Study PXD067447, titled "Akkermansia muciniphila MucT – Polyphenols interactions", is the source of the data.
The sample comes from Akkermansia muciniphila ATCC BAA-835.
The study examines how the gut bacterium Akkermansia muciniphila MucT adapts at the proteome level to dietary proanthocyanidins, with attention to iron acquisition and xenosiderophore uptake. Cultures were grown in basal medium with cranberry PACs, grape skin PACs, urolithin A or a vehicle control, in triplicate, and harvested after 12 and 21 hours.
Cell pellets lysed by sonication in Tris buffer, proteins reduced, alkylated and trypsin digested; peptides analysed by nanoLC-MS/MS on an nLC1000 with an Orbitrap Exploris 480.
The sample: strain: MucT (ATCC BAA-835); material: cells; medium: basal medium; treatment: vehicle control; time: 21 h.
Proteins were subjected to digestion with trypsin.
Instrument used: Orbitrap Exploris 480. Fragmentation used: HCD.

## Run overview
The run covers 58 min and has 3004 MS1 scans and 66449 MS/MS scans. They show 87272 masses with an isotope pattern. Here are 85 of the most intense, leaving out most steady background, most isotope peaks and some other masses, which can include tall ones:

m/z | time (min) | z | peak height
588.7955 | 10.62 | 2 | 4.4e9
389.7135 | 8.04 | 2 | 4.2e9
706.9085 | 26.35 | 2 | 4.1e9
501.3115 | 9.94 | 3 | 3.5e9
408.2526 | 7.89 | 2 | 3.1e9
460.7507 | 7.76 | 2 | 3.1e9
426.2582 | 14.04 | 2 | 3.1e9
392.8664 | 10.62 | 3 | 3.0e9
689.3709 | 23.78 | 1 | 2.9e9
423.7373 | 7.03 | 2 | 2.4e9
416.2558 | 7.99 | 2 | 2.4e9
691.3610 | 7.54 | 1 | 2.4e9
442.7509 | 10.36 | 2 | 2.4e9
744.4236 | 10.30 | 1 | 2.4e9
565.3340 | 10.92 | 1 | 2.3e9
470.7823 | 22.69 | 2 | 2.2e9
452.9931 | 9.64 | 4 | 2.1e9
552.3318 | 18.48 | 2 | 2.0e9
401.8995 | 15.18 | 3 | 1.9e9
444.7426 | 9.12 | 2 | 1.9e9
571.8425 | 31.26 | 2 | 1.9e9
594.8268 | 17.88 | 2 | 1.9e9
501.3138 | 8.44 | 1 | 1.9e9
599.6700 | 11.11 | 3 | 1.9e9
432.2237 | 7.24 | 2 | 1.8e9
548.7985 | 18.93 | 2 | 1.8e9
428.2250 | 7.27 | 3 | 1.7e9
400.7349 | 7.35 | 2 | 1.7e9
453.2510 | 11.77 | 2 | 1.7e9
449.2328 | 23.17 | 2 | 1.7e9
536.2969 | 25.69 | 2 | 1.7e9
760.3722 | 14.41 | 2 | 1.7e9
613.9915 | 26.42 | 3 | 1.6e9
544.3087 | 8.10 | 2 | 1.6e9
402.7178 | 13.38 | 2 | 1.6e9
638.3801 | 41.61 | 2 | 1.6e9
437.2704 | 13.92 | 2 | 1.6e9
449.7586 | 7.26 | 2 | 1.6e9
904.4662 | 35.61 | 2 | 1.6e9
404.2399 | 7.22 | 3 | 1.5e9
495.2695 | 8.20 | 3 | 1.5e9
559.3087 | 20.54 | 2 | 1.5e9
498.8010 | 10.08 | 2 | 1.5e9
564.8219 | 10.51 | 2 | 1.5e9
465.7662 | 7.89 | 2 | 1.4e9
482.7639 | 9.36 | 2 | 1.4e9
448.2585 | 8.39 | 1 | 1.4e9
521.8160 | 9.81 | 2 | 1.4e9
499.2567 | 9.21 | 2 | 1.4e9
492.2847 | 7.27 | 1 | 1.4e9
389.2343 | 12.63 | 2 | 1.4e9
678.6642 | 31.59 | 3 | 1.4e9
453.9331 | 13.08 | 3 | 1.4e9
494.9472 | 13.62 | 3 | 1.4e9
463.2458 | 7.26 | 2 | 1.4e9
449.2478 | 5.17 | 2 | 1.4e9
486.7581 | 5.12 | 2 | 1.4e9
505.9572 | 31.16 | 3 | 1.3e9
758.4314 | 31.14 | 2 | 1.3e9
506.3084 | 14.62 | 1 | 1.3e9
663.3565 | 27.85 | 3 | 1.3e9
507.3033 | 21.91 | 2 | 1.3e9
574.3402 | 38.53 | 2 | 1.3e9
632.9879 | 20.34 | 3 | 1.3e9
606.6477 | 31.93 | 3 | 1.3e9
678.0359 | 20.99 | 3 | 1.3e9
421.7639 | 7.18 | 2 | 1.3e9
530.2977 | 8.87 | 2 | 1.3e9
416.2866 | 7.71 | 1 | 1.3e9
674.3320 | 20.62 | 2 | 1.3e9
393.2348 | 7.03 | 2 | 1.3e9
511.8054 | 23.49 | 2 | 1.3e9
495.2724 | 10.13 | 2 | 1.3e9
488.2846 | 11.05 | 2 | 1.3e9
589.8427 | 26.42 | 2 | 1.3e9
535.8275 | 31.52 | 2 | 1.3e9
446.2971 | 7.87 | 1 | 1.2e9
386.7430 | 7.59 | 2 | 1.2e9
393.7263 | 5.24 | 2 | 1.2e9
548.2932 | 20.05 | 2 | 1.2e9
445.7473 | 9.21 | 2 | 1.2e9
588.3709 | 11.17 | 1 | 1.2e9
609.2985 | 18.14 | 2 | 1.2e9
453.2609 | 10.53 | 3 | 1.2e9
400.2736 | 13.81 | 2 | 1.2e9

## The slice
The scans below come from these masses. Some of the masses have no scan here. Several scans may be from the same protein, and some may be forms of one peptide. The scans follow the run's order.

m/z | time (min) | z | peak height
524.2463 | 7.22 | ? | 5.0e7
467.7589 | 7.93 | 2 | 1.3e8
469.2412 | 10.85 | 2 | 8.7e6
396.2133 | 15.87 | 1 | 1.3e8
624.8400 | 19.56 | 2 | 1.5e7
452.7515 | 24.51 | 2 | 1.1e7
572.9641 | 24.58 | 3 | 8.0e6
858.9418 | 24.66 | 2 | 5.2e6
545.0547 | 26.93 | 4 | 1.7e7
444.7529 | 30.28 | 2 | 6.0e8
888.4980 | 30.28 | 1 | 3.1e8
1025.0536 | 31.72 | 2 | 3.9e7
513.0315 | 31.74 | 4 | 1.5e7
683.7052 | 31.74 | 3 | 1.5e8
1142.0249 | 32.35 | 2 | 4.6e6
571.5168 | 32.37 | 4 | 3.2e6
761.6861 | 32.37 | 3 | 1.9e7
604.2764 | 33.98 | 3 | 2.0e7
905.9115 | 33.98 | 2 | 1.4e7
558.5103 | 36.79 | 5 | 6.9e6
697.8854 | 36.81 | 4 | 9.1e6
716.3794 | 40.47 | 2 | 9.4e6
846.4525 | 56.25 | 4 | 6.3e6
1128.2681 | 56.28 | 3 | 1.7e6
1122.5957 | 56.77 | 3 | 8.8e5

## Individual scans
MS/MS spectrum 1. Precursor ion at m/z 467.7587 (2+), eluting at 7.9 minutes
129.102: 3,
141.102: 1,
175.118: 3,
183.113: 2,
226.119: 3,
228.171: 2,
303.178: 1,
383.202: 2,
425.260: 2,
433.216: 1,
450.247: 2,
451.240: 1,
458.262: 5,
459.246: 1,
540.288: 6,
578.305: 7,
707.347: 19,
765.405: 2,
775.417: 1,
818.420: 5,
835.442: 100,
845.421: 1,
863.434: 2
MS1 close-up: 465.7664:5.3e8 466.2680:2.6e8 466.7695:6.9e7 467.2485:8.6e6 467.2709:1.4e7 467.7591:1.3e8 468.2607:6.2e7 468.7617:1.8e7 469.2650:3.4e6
Plausible peptides: none found

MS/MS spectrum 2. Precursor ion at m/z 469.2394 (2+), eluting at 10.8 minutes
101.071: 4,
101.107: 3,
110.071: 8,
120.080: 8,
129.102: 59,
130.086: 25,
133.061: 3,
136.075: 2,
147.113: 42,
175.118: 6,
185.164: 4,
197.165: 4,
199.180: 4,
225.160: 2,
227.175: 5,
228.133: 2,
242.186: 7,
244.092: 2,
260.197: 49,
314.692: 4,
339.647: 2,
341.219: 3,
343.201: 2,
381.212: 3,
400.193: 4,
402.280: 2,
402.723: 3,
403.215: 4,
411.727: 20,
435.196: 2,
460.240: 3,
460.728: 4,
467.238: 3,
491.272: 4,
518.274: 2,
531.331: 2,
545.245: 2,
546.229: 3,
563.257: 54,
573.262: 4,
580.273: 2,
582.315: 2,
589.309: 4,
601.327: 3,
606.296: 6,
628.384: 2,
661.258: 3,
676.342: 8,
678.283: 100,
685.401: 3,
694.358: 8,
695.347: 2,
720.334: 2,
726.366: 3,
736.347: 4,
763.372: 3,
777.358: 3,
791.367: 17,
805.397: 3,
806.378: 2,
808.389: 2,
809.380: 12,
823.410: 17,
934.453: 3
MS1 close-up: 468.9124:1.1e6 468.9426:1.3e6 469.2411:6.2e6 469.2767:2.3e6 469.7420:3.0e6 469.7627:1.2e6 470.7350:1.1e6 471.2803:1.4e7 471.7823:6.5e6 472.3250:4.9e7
Plausible peptides:
1. DQRYDLK 99%
Protein: SsrA-binding protein (smpB, B2ULK9)
Fragment assignments:
m/z 101.071: immonium Q
m/z 101.107: immonium K
m/z 129.102: y1-H2O
m/z 130.086: y1-NH3
m/z 136.075: immonium Y
m/z 147.113: y1
m/z 242.186: y2-H2O
m/z 244.092: b2
m/z 260.197: y2
m/z 339.647: b5++
m/z 400.193: b3
m/z 402.723: y6-H2O++
m/z 403.215: y6-NH3++
m/z 411.727: y6++
m/z 435.196: int(RYD)
m/z 460.240: precursor-H2O++
m/z 460.728: precursor-NH3++
m/z 545.245: b4-H2O
m/z 546.229: b4-NH3
m/z 563.257: b4
m/z 661.258: b5-NH3
m/z 678.283: b5
m/z 763.372: a6
m/z 791.367: b6
Another precursor seems to contribute: TREEGFGPEVKR, charge 3, m/z 468.91; its peaks: y1 175.118, y3 402.280, b5 573.262, y6 685.401, b6 720.334

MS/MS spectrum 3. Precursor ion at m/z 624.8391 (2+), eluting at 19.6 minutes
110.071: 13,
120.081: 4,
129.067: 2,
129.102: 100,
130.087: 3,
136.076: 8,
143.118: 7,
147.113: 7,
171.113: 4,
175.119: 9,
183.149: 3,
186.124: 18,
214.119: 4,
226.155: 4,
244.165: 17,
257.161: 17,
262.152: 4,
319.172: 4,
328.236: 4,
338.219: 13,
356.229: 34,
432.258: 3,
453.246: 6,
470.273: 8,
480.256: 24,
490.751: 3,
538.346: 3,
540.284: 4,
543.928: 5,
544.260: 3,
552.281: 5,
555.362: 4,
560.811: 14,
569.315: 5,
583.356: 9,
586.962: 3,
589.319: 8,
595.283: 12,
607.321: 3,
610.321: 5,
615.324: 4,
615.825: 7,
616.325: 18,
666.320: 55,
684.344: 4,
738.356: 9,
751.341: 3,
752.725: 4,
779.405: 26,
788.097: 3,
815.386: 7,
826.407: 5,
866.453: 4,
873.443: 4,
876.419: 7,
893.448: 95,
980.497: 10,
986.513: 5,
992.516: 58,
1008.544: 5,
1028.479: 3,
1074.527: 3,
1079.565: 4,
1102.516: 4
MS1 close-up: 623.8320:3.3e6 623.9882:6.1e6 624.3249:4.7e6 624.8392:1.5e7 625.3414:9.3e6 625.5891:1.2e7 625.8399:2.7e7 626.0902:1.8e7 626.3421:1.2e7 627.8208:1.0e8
Plausible peptides:
1. AGKVNIADSFAR 99%
Protein: SsrA-binding protein (smpB, B2ULK9)
Fragment assignments:
m/z 120.081: immonium F
m/z 129.067: b2
m/z 175.119: y1
m/z 186.124: int(GK)
m/z 214.119: int(VN)
m/z 257.161: b3
m/z 328.236: a4
m/z 338.219: b4-H2O
m/z 356.229: b4
m/z 453.246: b5-NH3
m/z 470.273: b5
m/z 480.256: y4
m/z 555.362: a6
m/z 560.811: y10++
m/z 583.356: b6
m/z 589.319: y11++
m/z 595.283: y5
m/z 616.325: precursor-NH3++
m/z 666.320: y6
m/z 779.405: y7
m/z 876.419: y8-NH3
m/z 893.448: y8
m/z 992.516: y9

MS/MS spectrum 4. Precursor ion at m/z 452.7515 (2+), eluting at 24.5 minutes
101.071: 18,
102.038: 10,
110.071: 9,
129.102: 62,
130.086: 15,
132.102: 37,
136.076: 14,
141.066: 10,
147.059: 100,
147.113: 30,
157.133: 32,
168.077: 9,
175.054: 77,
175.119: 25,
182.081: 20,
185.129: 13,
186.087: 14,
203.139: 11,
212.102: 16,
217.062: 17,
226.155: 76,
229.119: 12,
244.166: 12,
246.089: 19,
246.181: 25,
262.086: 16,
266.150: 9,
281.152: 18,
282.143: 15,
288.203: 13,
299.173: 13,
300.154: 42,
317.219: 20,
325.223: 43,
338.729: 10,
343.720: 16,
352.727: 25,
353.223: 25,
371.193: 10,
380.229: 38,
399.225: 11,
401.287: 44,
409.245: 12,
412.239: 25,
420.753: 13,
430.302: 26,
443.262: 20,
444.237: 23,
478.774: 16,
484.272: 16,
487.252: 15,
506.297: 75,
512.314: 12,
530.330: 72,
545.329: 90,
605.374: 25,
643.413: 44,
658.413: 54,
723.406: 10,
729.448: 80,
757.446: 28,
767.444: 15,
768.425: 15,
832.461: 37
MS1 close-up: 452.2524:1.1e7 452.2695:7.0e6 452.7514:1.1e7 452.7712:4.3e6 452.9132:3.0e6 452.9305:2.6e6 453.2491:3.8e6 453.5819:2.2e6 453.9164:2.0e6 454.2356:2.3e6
Plausible peptides:
1. M[+15.9949]NLELLR 99%
Protein: Peptidase M42 family protein (Amuc_0867, B2UQG5)
Fragment assignments:
m/z 175.119: y1
m/z 262.086: b2
m/z 288.203: y2
m/z 401.287: y3
m/z 420.753: precursor-CH4SO++
m/z 444.237: precursor-NH3++
m/z 512.314: y4-H2O
m/z 530.330: y4
m/z 643.413: y5

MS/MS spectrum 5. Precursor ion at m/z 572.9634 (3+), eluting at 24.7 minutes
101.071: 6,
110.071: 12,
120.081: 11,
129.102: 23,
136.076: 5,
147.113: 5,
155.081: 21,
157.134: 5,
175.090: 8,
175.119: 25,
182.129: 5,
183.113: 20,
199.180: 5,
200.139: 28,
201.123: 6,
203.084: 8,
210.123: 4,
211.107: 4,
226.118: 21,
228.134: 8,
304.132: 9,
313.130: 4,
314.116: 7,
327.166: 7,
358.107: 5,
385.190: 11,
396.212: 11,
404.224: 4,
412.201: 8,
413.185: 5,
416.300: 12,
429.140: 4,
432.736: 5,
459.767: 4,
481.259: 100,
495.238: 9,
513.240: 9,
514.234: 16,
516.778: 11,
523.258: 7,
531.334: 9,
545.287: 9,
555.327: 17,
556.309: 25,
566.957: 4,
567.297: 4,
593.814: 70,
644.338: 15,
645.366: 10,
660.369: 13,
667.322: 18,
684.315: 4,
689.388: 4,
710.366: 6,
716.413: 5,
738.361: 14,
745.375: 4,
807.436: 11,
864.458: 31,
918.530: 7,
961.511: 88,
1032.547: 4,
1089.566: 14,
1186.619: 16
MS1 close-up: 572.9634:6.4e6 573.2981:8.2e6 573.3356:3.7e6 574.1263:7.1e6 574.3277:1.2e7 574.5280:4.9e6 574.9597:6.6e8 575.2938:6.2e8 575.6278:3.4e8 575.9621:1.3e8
Plausible peptides:
1. QVCVTPGAPGFEDKIR 99%
Protein: Peptidase M42 family protein (Amuc_0867, B2UQG5)
Fragment assignments:
m/z 101.071: a1
m/z 120.081: immonium F
m/z 155.081: int(PG)
m/z 175.090: int(VC-CO)
m/z 175.119: y1
m/z 183.113: int(VT-H2O)
m/z 200.139: a2
m/z 201.123: int(VT)
m/z 203.084: int(VC)
m/z 210.123: b2-H2O
m/z 211.107: b2-NH3
m/z 226.118: int(PGA)
m/z 228.134: b2
m/z 304.132: int(CVT)
m/z 313.130: b3-H2O
m/z 314.116: b3-NH3
m/z 327.166: int(TPGA)
m/z 404.224: y6++
m/z 412.201: b4-H2O
m/z 413.185: b4-NH3
m/z 416.300: y3
m/z 432.736: y7++
m/z 481.259: y8++
m/z 514.234: b5-NH3
m/z 516.778: y9++
m/z 545.287: y10++
m/z 566.957: precursor-H2O+++
m/z 567.297: precursor-H2O+++ isotope
m/z 593.814: y11++
m/z 644.338: y12++
m/z 660.369: y5
m/z 667.322: b7-H2O
m/z 738.361: b8-H2O
m/z 745.375: y14++
m/z 807.436: y6
m/z 864.458: y7
m/z 961.511: y8
m/z 1032.547: y9
m/z 1089.566: y10
m/z 1186.619: y11

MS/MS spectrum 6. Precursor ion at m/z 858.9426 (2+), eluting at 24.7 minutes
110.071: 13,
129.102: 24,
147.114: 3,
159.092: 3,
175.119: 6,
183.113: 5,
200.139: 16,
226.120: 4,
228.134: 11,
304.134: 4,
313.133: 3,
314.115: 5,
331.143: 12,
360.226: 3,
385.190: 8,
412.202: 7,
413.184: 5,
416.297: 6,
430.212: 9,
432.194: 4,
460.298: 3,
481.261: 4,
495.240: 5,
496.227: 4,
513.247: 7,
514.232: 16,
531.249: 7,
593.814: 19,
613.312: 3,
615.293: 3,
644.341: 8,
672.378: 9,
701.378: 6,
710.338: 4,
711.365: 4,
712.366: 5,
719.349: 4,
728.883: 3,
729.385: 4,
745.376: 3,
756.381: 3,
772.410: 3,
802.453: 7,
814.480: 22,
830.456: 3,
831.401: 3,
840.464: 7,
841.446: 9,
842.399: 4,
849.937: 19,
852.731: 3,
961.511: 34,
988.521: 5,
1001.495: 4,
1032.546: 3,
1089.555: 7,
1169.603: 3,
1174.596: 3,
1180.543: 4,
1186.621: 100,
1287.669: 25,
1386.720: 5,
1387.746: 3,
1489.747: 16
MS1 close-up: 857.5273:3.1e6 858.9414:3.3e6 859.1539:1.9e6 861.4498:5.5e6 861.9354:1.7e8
Same neutral mass as scan 5, at another charge and at about the same time. Recurring here: that scan's y3, y8, y8++, y9, y11, y11++, y12++ and y14++.
Plausible peptides:
1. QVCVTPGAPGFEDKIR 99%
Protein: Peptidase M42 family protein (Amuc_0867, B2UQG5)
Fragment assignments:
m/z 175.119: y1
m/z 200.139: a2
m/z 226.120: int(PGA)
m/z 228.134: b2
m/z 304.134: int(CVT)
m/z 313.133: b3-H2O
m/z 314.115: b3-NH3
m/z 331.143: b3
m/z 412.202: b4-H2O
m/z 413.184: b4-NH3
m/z 416.297: y3
m/z 430.212: b4
m/z 481.261: y8++
m/z 513.247: b5-H2O
m/z 514.232: b5-NH3
m/z 593.814: y11++
m/z 644.341: y12++
m/z 745.376: y14++
m/z 849.937: precursor-H2O++
m/z 961.511: y8
m/z 1032.546: y9
m/z 1169.603: y11-NH3
m/z 1186.621: y11
m/z 1287.669: y12
m/z 1489.747: y14

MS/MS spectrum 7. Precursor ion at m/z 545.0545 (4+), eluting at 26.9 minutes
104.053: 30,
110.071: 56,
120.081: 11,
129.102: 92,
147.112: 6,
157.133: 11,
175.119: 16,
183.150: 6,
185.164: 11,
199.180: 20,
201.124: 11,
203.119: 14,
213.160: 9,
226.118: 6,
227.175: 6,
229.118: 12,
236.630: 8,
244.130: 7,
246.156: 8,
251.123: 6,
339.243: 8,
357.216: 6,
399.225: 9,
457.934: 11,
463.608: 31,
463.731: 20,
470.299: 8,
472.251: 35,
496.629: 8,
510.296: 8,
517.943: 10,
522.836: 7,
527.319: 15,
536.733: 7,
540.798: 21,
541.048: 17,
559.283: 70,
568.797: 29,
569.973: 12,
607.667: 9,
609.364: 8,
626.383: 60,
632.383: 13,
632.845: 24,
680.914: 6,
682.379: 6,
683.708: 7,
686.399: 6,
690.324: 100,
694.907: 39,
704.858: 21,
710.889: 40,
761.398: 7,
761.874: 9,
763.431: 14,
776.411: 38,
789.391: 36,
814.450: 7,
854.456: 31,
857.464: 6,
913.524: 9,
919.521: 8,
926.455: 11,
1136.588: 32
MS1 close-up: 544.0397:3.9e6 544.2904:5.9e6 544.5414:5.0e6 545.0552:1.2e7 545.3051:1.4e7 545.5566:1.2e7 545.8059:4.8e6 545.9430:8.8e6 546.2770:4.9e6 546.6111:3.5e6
Plausible peptides:
1. KDLIGVMGVKPIHVMSPAER 99%
Protein: Peptidase M42 family protein (Amuc_0867, B2UQG5)
Fragment assignments:
m/z 104.053: immonium M
m/z 110.071: immonium H
m/z 175.119: y1
m/z 199.180: int(LI-CO)
m/z 201.124: int(DL-CO)
m/z 226.118: b2-H2O
m/z 227.175: int(LI)
m/z 229.118: int(DL)
m/z 236.630: y4++
m/z 244.130: b2
m/z 357.216: b3
m/z 399.225: int(DLIG)
m/z 463.608: b13+++
m/z 463.731: y8++
m/z 470.299: b4
m/z 472.251: y4
m/z 496.629: b14+++
m/z 510.296: b5-NH3
m/z 517.943: y14+++
m/z 527.319: b5
m/z 540.798: precursor-NH3++++
m/z 541.048: precursor-NH3++++ isotope
m/z 559.283: y5
m/z 568.797: y10++
m/z 569.973: y16+++
m/z 607.667: y17+++
m/z 609.364: b6-NH3
m/z 626.383: b6
m/z 632.845: y11++
m/z 682.379: y12++
m/z 683.708: y19+++
m/z 686.399: b13-NH3++
m/z 690.324: y6
m/z 694.907: b13++
m/z 710.889: y13++
m/z 776.411: y14++
m/z 789.391: y7
m/z 814.450: b8
m/z 854.456: y16++
m/z 913.524: b9
m/z 926.455: y8
m/z 1136.588: y10

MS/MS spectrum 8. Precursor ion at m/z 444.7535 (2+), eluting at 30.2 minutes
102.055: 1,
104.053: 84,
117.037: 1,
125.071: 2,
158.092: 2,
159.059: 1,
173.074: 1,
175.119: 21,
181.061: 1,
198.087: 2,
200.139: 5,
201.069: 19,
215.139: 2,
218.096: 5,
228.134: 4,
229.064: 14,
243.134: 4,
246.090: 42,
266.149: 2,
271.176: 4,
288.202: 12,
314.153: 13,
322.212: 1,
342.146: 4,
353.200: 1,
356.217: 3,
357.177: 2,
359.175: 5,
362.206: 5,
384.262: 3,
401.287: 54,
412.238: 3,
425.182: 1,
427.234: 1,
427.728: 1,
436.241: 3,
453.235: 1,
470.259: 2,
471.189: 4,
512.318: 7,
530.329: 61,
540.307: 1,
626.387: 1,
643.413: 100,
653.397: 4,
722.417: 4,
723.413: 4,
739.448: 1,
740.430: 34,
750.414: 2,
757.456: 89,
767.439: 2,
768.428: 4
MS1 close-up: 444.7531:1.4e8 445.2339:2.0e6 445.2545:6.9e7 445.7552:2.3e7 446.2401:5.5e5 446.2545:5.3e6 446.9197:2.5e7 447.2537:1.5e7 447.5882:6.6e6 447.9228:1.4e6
Compared with scan 4, this peptide measures about 16.00 Da lighter. The peaks in common include scan 4's y1, y2, y3, y4 and y5. Moved by the same mass: scan 4's b2 to 246.090.
Plausible peptides:
1. MNLELLR 99%
Protein: Peptidase M42 family protein (Amuc_0867, B2UQG5)
Fragment assignments:
m/z 102.055: immonium E
m/z 104.053: immonium M
m/z 158.092: y1-NH3
m/z 175.119: y1
m/z 200.139: int(NL-CO)
m/z 215.139: int(LE-CO)
m/z 218.096: a2
m/z 228.134: int(NL)
m/z 229.064: b2-NH3
m/z 243.134: int(LE)
m/z 246.090: b2
m/z 271.176: y2-NH3
m/z 288.202: y2
m/z 322.212: y5++
m/z 342.146: b3-NH3
m/z 356.217: int(LEL)
m/z 357.177: int(NLE)
m/z 359.175: b3
m/z 384.262: y3-NH3
m/z 401.287: y3
m/z 436.241: precursor-NH3++
m/z 470.259: int(NLEL)
m/z 471.189: b4-NH3
m/z 512.318: y4-H2O
m/z 530.329: y4
m/z 626.387: y5-NH3
m/z 643.413: y5
m/z 739.448: y6-H2O
m/z 740.430: y6-NH3
m/z 757.456: y6

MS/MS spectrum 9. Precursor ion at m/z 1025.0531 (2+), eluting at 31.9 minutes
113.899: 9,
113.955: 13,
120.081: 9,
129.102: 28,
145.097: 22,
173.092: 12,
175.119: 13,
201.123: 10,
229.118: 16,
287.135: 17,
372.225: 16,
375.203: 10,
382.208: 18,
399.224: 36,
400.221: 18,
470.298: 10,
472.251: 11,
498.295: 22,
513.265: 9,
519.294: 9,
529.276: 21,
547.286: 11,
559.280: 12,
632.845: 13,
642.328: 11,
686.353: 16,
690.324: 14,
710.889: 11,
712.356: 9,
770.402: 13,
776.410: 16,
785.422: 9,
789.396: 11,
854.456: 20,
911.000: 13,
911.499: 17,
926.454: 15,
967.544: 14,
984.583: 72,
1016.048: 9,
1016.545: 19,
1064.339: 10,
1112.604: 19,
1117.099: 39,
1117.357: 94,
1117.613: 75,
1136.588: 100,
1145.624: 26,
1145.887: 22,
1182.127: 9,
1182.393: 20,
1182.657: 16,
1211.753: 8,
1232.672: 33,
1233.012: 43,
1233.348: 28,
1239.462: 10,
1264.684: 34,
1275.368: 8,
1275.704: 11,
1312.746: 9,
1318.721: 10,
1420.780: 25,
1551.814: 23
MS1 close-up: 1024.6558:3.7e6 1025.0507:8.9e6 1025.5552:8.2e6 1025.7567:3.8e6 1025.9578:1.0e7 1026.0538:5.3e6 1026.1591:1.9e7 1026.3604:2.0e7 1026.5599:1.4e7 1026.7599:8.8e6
Compared with scan 7, the neutral mass is about 128.10 Da lighter. Shared peaks include scan 7's y6, y7, y8, y10, y11++, y13++, y14++ and y16++. Moved by the same mass: scan 7's b3 to 229.118 (b2 here), b5 to 399.224 (b4 here), b6 to 498.295 (b5 here), b8 to 686.353 (b7 here), b9 to 785.422 (b8 here).
Plausible peptides:
1. DLIGVMGVKPIHVMSPAER 99%
Protein: Peptidase M42 family protein (Amuc_0867, B2UQG5)
Fragment assignments:
m/z 175.119: y1
m/z 201.123: a2
m/z 229.118: b2
m/z 287.135: y2-NH3
m/z 375.203: y3
m/z 399.224: b4
m/z 470.298: a5
m/z 472.251: y4
m/z 498.295: b5
m/z 559.280: y5
m/z 632.845: y11++
m/z 686.353: b7
m/z 690.324: y6
m/z 710.889: y13++
m/z 776.410: y14++
m/z 785.422: b8
m/z 789.396: y7
m/z 854.456: y16++
m/z 911.000: y17++
m/z 911.499: y17++ isotope
m/z 926.454: y8
m/z 967.544: y18++
m/z 1016.048: precursor-H2O++
m/z 1016.545: precursor-NH3++
m/z 1136.588: y10
m/z 1264.684: y11
m/z 1420.780: y13
m/z 1551.814: y14

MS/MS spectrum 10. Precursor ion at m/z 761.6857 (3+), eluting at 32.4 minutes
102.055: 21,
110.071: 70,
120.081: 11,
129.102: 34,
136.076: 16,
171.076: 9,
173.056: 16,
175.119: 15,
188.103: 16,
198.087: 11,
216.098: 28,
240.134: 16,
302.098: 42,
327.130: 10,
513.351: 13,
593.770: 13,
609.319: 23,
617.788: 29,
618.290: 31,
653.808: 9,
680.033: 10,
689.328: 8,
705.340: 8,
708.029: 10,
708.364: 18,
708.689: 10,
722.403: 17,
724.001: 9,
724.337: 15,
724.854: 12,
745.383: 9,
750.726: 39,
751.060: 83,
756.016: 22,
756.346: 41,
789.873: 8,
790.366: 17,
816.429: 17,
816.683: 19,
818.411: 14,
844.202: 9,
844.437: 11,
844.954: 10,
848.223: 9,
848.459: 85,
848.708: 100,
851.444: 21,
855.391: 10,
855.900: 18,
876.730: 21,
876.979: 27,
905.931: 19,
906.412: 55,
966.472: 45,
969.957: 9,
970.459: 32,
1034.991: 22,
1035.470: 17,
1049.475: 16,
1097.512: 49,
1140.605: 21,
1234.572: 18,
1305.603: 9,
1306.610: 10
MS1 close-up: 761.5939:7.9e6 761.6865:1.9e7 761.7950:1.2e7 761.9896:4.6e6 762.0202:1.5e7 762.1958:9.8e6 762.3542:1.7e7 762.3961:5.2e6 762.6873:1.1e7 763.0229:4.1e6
Plausible peptides:
1. NTEKTMMAAAHMDEIGFMVR 99%
Protein: Peptidase M42 family protein (Amuc_0867, B2UQG5)
Fragment assignments:
m/z 102.055: immonium E
m/z 110.071: immonium H
m/z 120.081: immonium F
m/z 175.119: y1
m/z 188.103: a2
m/z 198.087: b2-H2O
m/z 216.098: b2
m/z 327.130: b3-H2O
m/z 593.770: b11++
m/z 609.319: y5
m/z 617.788: y10++
m/z 618.290: y10++ isotope
m/z 722.403: y6
m/z 756.016: precursor-NH3+++
m/z 756.346: precursor-NH3+++ isotope
m/z 851.444: y7
m/z 855.391: y15++
m/z 855.900: y15++ isotope
m/z 966.472: y8
m/z 969.957: y17++
m/z 1049.475: b10
m/z 1097.512: y9
m/z 1234.572: y10
m/z 1305.603: y11
m/z 1306.610: y11 isotope

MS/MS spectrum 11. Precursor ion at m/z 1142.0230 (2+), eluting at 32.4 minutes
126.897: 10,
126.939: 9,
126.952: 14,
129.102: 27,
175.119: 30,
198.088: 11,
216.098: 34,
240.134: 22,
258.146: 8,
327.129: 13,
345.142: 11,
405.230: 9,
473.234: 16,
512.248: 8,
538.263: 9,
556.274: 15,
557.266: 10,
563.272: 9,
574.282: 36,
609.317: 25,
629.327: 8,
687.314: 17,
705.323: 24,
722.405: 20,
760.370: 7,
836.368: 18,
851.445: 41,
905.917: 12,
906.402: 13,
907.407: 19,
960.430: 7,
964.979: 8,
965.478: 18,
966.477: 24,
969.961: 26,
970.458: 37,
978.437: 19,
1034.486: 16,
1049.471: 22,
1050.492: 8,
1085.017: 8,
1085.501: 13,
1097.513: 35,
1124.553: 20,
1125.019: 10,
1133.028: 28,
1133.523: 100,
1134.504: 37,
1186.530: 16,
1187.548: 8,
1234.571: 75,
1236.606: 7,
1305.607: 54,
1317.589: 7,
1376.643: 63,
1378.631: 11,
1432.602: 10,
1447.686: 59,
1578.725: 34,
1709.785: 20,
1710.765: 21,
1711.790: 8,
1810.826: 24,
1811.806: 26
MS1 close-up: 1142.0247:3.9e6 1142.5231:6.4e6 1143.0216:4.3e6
The same neutral mass as scan 10, in a different charge state and at about the same time. Recurring here: scan 10's y5, y6, y7, y8, y9, y10, y11 and y17++.
Plausible peptides:
1. NTEKTMMAAAHMDEIGFMVR 99%
Protein: Peptidase M42 family protein (Amuc_0867, B2UQG5)
Fragment assignments:
m/z 175.119: y1
m/z 198.088: b2-H2O
m/z 216.098: b2
m/z 240.134: int(EK-H2O)
m/z 258.146: int(EK)
m/z 327.129: b3-H2O
m/z 345.142: b3
m/z 405.230: y3
m/z 473.234: b4
m/z 556.274: b5-H2O
m/z 557.266: b5-NH3
m/z 574.282: b5
m/z 609.317: y5
m/z 687.314: b6-H2O
m/z 705.323: b6
m/z 722.405: y6
m/z 836.368: b7
m/z 851.445: y7
m/z 905.917: y16++
m/z 907.407: b8
m/z 960.430: b9-H2O
m/z 966.477: y8
m/z 969.961: y17++
m/z 970.458: y17++ isotope
m/z 978.437: b9
m/z 1034.486: y18++
m/z 1049.471: b10
m/z 1085.017: y19++
m/z 1097.513: y9
m/z 1133.028: precursor-H2O++
m/z 1133.523: precursor-NH3++
m/z 1186.530: b11
m/z 1234.571: y10
m/z 1305.607: y11
m/z 1317.589: b12
m/z 1376.643: y12
m/z 1432.602: b13
m/z 1447.686: y13
m/z 1578.725: y14
m/z 1709.785: y15
m/z 1810.826: y16

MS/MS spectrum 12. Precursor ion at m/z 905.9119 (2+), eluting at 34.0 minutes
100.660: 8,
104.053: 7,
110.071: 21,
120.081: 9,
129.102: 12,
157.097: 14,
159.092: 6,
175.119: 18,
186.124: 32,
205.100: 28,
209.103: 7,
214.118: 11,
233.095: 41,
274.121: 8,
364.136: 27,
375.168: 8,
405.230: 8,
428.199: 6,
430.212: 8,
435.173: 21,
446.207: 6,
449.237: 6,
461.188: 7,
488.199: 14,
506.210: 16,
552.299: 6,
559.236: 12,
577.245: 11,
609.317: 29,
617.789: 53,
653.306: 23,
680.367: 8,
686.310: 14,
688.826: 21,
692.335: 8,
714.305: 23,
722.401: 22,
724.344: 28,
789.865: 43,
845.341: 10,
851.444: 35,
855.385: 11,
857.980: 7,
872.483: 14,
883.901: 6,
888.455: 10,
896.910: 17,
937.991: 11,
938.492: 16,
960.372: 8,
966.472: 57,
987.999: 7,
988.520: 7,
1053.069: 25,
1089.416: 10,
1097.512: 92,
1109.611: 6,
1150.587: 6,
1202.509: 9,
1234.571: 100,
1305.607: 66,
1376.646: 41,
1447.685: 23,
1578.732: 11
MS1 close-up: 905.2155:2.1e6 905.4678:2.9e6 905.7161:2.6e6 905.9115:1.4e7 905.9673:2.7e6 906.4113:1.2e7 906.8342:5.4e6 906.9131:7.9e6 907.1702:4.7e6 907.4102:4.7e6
Against scan 11, the neutral mass is about 472.22 Da lighter. Recurring here: that scan's y7, y8, y9, y10, y11, y12, y13 and y14. Shifted by that mass: that scan's b6 to 233.095 (b2 here), b9 to 506.210 (b5 here), b10 to 577.245 (b6 here), b11 to 714.305 (b7 here), b13 to 960.372 (b9 here).
Plausible peptides:
1. TMMAAAHMDEIGFMVR 99%
Protein: Peptidase M42 family protein (Amuc_0867, B2UQG5)
Fragment assignments:
m/z 104.053: immonium M
m/z 110.071: immonium H
m/z 120.081: immonium F
m/z 175.119: y1
m/z 205.100: a2
m/z 209.103: int(AH)
m/z 214.118: int(AAA)
m/z 233.095: b2
m/z 274.121: int(MAA)
m/z 364.136: b3
m/z 405.230: y3
m/z 435.173: b4
m/z 488.199: b5-H2O
m/z 506.210: b5
m/z 552.299: y4
m/z 559.236: b6-H2O
m/z 577.245: b6
m/z 609.317: y5
m/z 617.789: y10++
m/z 653.306: y11++
m/z 686.310: a7
m/z 688.826: y12++
m/z 714.305: b7
m/z 722.401: y6
m/z 724.344: y13++
m/z 789.865: y14++
m/z 845.341: b8
m/z 851.444: y7
m/z 855.385: y15++
m/z 896.910: precursor-H2O++
m/z 960.372: b9
m/z 966.472: y8
m/z 1089.416: b10
m/z 1097.512: y9
m/z 1202.509: b11
m/z 1234.571: y10
m/z 1305.607: y11
m/z 1376.646: y12
m/z 1447.685: y13
m/z 1578.732: y14

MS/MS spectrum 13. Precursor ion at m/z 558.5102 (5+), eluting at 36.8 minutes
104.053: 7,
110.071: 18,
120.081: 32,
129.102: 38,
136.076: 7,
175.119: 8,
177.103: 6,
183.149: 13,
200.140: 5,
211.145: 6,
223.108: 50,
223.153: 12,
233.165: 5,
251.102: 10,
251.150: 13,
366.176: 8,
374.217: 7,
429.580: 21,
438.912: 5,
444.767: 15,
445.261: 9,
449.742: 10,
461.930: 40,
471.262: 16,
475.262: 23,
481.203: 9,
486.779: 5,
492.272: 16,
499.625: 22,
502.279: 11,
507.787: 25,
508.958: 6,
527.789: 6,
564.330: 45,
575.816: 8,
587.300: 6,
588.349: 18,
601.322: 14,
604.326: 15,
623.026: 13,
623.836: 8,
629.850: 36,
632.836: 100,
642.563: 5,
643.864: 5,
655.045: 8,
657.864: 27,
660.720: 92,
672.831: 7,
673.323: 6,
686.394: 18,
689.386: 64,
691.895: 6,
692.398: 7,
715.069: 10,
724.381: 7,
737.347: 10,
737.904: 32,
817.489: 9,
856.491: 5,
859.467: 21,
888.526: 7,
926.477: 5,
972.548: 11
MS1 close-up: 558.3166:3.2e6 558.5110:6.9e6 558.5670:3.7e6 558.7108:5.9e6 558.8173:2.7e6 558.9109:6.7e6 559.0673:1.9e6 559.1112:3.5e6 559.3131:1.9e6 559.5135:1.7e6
Plausible peptides:
1. HIDDKGFIKFLPLGGFDAKTLTAQR 99%
Protein: Peptidase M42 family protein (Amuc_0867, B2UQG5)
Fragment assignments:
m/z 110.071: immonium H
m/z 120.081: immonium F
m/z 175.119: y1
m/z 183.149: int(LP-CO)
m/z 200.140: int(AK)
m/z 211.145: int(LP)
m/z 223.153: a2
m/z 251.150: b2
m/z 366.176: b3
m/z 374.217: y3
m/z 438.912: b11+++
m/z 444.767: y8++
m/z 471.262: b12+++
m/z 475.262: y4
m/z 481.203: b4
m/z 492.272: y14+++
m/z 502.279: y9++
m/z 508.958: b13+++
m/z 527.789: b9++
m/z 575.816: y10++
m/z 588.349: y5
m/z 601.322: b10++
m/z 604.326: y11++
m/z 623.836: y12-H2O++
m/z 632.836: y12++
m/z 657.864: b11++
m/z 737.904: y14++
m/z 817.489: y7
m/z 859.467: y16-NH3++
m/z 888.526: y8
m/z 926.477: b8

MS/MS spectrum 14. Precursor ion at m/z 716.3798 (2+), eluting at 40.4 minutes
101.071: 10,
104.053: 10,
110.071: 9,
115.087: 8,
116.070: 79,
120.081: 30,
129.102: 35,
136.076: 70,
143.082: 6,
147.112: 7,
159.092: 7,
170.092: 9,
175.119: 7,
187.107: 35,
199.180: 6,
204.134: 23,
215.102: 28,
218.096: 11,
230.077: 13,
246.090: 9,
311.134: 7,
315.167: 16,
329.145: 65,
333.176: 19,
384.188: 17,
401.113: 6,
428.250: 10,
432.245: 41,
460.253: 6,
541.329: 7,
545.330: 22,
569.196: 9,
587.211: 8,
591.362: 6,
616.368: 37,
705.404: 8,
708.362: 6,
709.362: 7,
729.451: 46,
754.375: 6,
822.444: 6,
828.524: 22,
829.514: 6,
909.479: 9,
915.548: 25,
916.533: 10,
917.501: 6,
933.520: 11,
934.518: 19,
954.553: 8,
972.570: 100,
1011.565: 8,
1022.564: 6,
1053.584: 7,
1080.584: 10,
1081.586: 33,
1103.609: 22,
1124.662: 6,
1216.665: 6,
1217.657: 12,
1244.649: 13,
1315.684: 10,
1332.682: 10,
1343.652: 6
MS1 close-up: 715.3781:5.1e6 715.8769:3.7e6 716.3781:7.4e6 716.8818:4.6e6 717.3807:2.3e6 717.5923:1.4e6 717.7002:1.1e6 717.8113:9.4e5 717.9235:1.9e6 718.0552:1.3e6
Plausible peptides:
1. VDNMGSVIAIVEGK 99%
Protein: Peptidase M42 family protein (Amuc_0867, B2UQG5)
Fragment assignments:
m/z 104.053: immonium M
m/z 129.102: y1-H2O
m/z 147.112: y1
m/z 187.107: a2
m/z 204.134: y2
m/z 215.102: b2
m/z 218.096: int(NM-CO)
m/z 230.077: int(DN)
m/z 246.090: int(NM)
m/z 311.134: b3-H2O
m/z 315.167: y3-H2O
m/z 329.145: b3
m/z 333.176: y3
m/z 432.245: y4
m/z 545.330: y5
m/z 587.211: b6-NH3
m/z 616.368: y6
m/z 729.451: y7
m/z 828.524: y8
m/z 915.548: y9
m/z 954.553: y10-H2O
m/z 972.570: y10
m/z 1103.609: y11
m/z 1217.657: y12
m/z 1332.682: y13
Another precursor seems to contribute: LMTRPVLEALLSLKEYNR, charge 3, m/z 716.07; its peaks: y1 175.119, y5 709.362, y6 822.444, y7 909.479, b9 1011.565, y8 1022.564

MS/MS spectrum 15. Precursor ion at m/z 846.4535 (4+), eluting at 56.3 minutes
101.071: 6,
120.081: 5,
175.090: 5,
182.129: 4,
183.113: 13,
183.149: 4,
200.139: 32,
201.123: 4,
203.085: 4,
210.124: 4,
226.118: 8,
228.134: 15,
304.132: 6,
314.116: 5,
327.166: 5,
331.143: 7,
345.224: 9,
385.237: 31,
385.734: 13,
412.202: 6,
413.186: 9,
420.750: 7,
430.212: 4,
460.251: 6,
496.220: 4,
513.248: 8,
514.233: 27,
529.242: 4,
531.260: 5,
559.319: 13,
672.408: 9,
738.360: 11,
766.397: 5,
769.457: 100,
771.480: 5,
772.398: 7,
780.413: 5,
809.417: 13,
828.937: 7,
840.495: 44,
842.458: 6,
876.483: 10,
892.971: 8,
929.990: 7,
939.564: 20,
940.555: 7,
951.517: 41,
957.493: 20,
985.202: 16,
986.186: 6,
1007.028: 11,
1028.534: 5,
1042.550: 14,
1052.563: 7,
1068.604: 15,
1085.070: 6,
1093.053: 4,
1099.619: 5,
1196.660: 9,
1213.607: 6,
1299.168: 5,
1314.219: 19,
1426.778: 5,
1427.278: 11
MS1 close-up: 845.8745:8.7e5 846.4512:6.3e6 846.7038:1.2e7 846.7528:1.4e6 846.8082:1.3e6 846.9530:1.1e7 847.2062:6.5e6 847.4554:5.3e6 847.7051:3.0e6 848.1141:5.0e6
Compared with scan 6, this peptide measures about 1665.91 Da heavier. The peaks in common include scan 6's b2, b3 and b4. Shifted by that mass, divided by the ion's charge: scan 6's y8++ to 1314.219 (y23++ here), y11++ to 1426.778 (y26++ here).
Plausible peptides:
1. QVCVTPGAPGFEDKIRDFIIQEVAPLVDAVR 90%
Protein: Peptidase M42 family protein (Amuc_0867, B2UQG5)
Fragment assignments:
m/z 101.071: a1
m/z 120.081: immonium F
m/z 175.090: int(VC-CO)
m/z 183.113: int(VT-H2O)
m/z 200.139: a2
m/z 201.123: int(VT)
m/z 203.085: int(VC)
m/z 210.124: b2-H2O
m/z 226.118: int(PGA)
m/z 228.134: b2
m/z 304.132: int(CVT)
m/z 314.116: b3-NH3
m/z 327.166: int(TPGA)
m/z 331.143: b3
m/z 345.224: y3
m/z 385.237: y7++
m/z 412.202: b4-H2O
m/z 413.186: b4-NH3
m/z 420.750: y8++
m/z 430.212: b4
m/z 460.251: y4
m/z 513.248: b5-H2O
m/z 514.233: b5-NH3
m/z 531.260: b5
m/z 559.319: y5
m/z 672.408: y6
m/z 738.360: b8-H2O
m/z 769.457: y7
m/z 772.398: b21+++
m/z 840.495: y8
m/z 876.483: y23+++
m/z 939.564: y9
m/z 951.517: y26+++
m/z 985.202: y27+++
m/z 1052.563: y29+++
m/z 1068.604: y10
m/z 1085.070: b20-H2O++
m/z 1196.660: y11
m/z 1213.607: b22-H2O++
m/z 1299.168: b24-NH3++
m/z 1314.219: y23++
m/z 1426.778: y26++
m/z 1427.278: y26++ isotope

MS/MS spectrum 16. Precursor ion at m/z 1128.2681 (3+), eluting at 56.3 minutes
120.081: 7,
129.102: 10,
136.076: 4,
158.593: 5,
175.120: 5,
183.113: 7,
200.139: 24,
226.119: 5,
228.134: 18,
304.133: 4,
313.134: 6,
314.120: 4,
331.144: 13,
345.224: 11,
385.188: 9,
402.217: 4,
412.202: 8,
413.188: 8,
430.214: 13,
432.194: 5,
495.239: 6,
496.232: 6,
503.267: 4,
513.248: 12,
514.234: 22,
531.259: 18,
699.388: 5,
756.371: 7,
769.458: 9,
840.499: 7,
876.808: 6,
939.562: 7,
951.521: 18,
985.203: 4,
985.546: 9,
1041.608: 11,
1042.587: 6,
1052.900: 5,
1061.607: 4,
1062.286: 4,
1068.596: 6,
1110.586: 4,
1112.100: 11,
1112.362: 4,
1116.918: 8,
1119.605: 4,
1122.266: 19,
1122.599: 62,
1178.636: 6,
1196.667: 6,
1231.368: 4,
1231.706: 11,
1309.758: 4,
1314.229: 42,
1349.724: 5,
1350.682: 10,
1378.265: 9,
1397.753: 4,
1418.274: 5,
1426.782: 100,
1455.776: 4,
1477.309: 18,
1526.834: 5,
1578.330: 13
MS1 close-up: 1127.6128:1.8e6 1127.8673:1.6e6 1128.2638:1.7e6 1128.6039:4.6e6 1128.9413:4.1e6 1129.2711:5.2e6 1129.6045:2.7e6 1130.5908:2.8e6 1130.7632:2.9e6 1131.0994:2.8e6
The same neutral mass as scan 15, in a different charge state and at about the same time. Shared peaks include that scan's y3, y7, y8, y9, y10, y11, y23++ and y26++.
Plausible peptides:
1. QVCVTPGAPGFEDKIRDFIIQEVAPLVDAVR 99%
Protein: Peptidase M42 family protein (Amuc_0867, B2UQG5)
Fragment assignments:
m/z 120.081: immonium F
m/z 175.120: y1
m/z 200.139: a2
m/z 226.119: int(PGA)
m/z 228.134: b2
m/z 304.133: int(CVT)
m/z 313.134: b3-H2O
m/z 314.120: b3-NH3
m/z 331.144: b3
m/z 345.224: y3
m/z 402.217: a4
m/z 412.202: b4-H2O
m/z 413.188: b4-NH3
m/z 430.214: b4
m/z 503.267: a5
m/z 513.248: b5-H2O
m/z 514.234: b5-NH3
m/z 531.259: b5
m/z 756.371: b8
m/z 769.458: y7
m/z 840.499: y8
m/z 939.562: y9
m/z 1041.608: y18++
m/z 1068.596: y10
m/z 1122.266: precursor-H2O+++
m/z 1122.599: precursor-NH3+++
m/z 1178.636: y11-H2O
m/z 1196.667: y11
m/z 1309.758: y12
m/z 1314.229: y23++
m/z 1349.724: y24++
m/z 1378.265: y25++
m/z 1418.274: y26-NH3++
m/z 1426.782: y26++
m/z 1477.309: y27++
m/z 1526.834: y28++
m/z 1578.330: y29++

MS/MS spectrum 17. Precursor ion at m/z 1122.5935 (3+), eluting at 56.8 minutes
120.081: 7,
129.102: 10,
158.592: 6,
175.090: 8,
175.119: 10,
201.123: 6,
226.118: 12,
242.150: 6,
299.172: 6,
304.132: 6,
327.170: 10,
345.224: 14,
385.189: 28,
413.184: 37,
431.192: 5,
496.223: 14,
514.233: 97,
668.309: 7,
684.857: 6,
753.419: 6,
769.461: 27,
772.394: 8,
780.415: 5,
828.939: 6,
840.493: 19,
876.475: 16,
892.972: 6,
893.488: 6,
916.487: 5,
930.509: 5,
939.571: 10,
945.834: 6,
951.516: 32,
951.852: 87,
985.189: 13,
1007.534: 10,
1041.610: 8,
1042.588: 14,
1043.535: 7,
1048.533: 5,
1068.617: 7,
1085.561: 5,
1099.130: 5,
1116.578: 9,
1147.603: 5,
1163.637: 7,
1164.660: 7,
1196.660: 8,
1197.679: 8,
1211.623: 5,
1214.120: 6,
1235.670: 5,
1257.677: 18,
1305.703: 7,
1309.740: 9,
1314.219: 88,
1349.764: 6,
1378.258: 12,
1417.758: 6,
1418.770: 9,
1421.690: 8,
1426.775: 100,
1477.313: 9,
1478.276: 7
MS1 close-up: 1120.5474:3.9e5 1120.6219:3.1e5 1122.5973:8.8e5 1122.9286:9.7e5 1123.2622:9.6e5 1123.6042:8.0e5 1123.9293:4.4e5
Compared with scan 16, the neutral mass is about 17.02 Da lighter. Shared peaks include that scan's y10, y11, y12, y18++, y23++, y25++, y26++ and y27++. Shifted by that mass: scan 16's b4 to 413.184, b5 to 514.233.
Plausible peptides:
1. [-17.0265]-QVCVTPGAPGFEDKIRDFIIQEVAPLVDAVR 99%
Protein: Peptidase M42 family protein (Amuc_0867, B2UQG5)
Fragment assignments:
m/z 120.081: immonium F
m/z 175.119: y1
m/z 201.123: int(VT)
m/z 226.118: int(PGA)
m/z 242.150: int(IQ)
m/z 304.132: int(CVT)
m/z 327.170: int(TPGA)
m/z 345.224: y3
m/z 385.189: a4
m/z 413.184: b4
m/z 431.192: int(PGFE)
m/z 496.223: b5-H2O
m/z 514.233: b5
m/z 668.309: b7
m/z 769.461: y7
m/z 840.493: y8
m/z 939.571: y9
m/z 1041.610: y18++
m/z 1068.617: y10
m/z 1085.561: b20++
m/z 1099.130: y19++
m/z 1116.578: precursor-H2O+++
m/z 1163.637: y20++
m/z 1196.660: y11
m/z 1214.120: b22++
m/z 1305.703: y23-NH3++
m/z 1309.740: y12
m/z 1314.219: y23++
m/z 1378.258: y25++
m/z 1417.758: y26-H2O++
m/z 1426.775: y26++
m/z 1477.313: y27++

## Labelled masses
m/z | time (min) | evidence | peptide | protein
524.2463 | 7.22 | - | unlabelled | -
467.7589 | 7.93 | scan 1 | unlabelled | -
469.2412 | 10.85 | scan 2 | DQRYDLK | smpB
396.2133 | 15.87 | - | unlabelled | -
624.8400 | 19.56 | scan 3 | AGKVNIADSFAR | smpB
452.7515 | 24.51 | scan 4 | M[+15.9949]NLELLR | Peptidase M42 family protein (B2UQG5)
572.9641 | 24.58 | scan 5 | QVCVTPGAPGFEDKIR | Peptidase M42 family protein (B2UQG5)
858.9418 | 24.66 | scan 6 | QVCVTPGAPGFEDKIR | Peptidase M42 family protein (B2UQG5)
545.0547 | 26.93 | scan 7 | KDLIGVMGVKPIHVMSPAER | Peptidase M42 family protein (B2UQG5)
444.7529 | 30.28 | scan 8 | MNLELLR | Peptidase M42 family protein (B2UQG5)
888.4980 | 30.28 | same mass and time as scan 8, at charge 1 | MNLELLR | Peptidase M42 family protein (B2UQG5)
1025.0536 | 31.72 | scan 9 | DLIGVMGVKPIHVMSPAER | Peptidase M42 family protein (B2UQG5)
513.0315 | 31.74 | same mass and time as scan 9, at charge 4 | DLIGVMGVKPIHVMSPAER | Peptidase M42 family protein (B2UQG5)
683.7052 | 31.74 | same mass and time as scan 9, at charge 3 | DLIGVMGVKPIHVMSPAER | Peptidase M42 family protein (B2UQG5)
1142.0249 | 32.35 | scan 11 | NTEKTMMAAAHMDEIGFMVR | Peptidase M42 family protein (B2UQG5)
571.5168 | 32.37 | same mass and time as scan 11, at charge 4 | NTEKTMMAAAHMDEIGFMVR | Peptidase M42 family protein (B2UQG5)
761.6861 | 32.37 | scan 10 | NTEKTMMAAAHMDEIGFMVR | Peptidase M42 family protein (B2UQG5)
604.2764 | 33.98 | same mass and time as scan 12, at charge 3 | TMMAAAHMDEIGFMVR | Peptidase M42 family protein (B2UQG5)
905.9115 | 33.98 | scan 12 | TMMAAAHMDEIGFMVR | Peptidase M42 family protein (B2UQG5)
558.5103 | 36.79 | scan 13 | HIDDKGFIKFLPLGGFDAKTLTAQR | Peptidase M42 family protein (B2UQG5)
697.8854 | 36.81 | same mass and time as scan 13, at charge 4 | HIDDKGFIKFLPLGGFDAKTLTAQR | Peptidase M42 family protein (B2UQG5)
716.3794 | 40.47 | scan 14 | VDNMGSVIAIVEGK | Peptidase M42 family protein (B2UQG5)
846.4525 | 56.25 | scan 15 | QVCVTPGAPGFEDKIRDFIIQEVAPLVDAVR | Peptidase M42 family protein (B2UQG5)
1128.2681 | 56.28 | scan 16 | QVCVTPGAPGFEDKIRDFIIQEVAPLVDAVR | Peptidase M42 family protein (B2UQG5)
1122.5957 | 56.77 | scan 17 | [-17.0265]-QVCVTPGAPGFEDKIRDFIIQEVAPLVDAVR | Peptidase M42 family protein (B2UQG5)

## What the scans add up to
- Scans 2 and 3: 2 peptides of SsrA-binding protein (smpB, B2ULK9). These scans cover residues 37-48 and 128-134 of its 152 residues.
- Scans 4, 5, 6, 7, 8, 9, 10, 11, 12, 13, 14, 15, 16 and 17: 9 peptides of Peptidase M42 family protein (Amuc_0867, B2UQG5). These scans cover residues 1-97 and 104-123 of its 382 residues.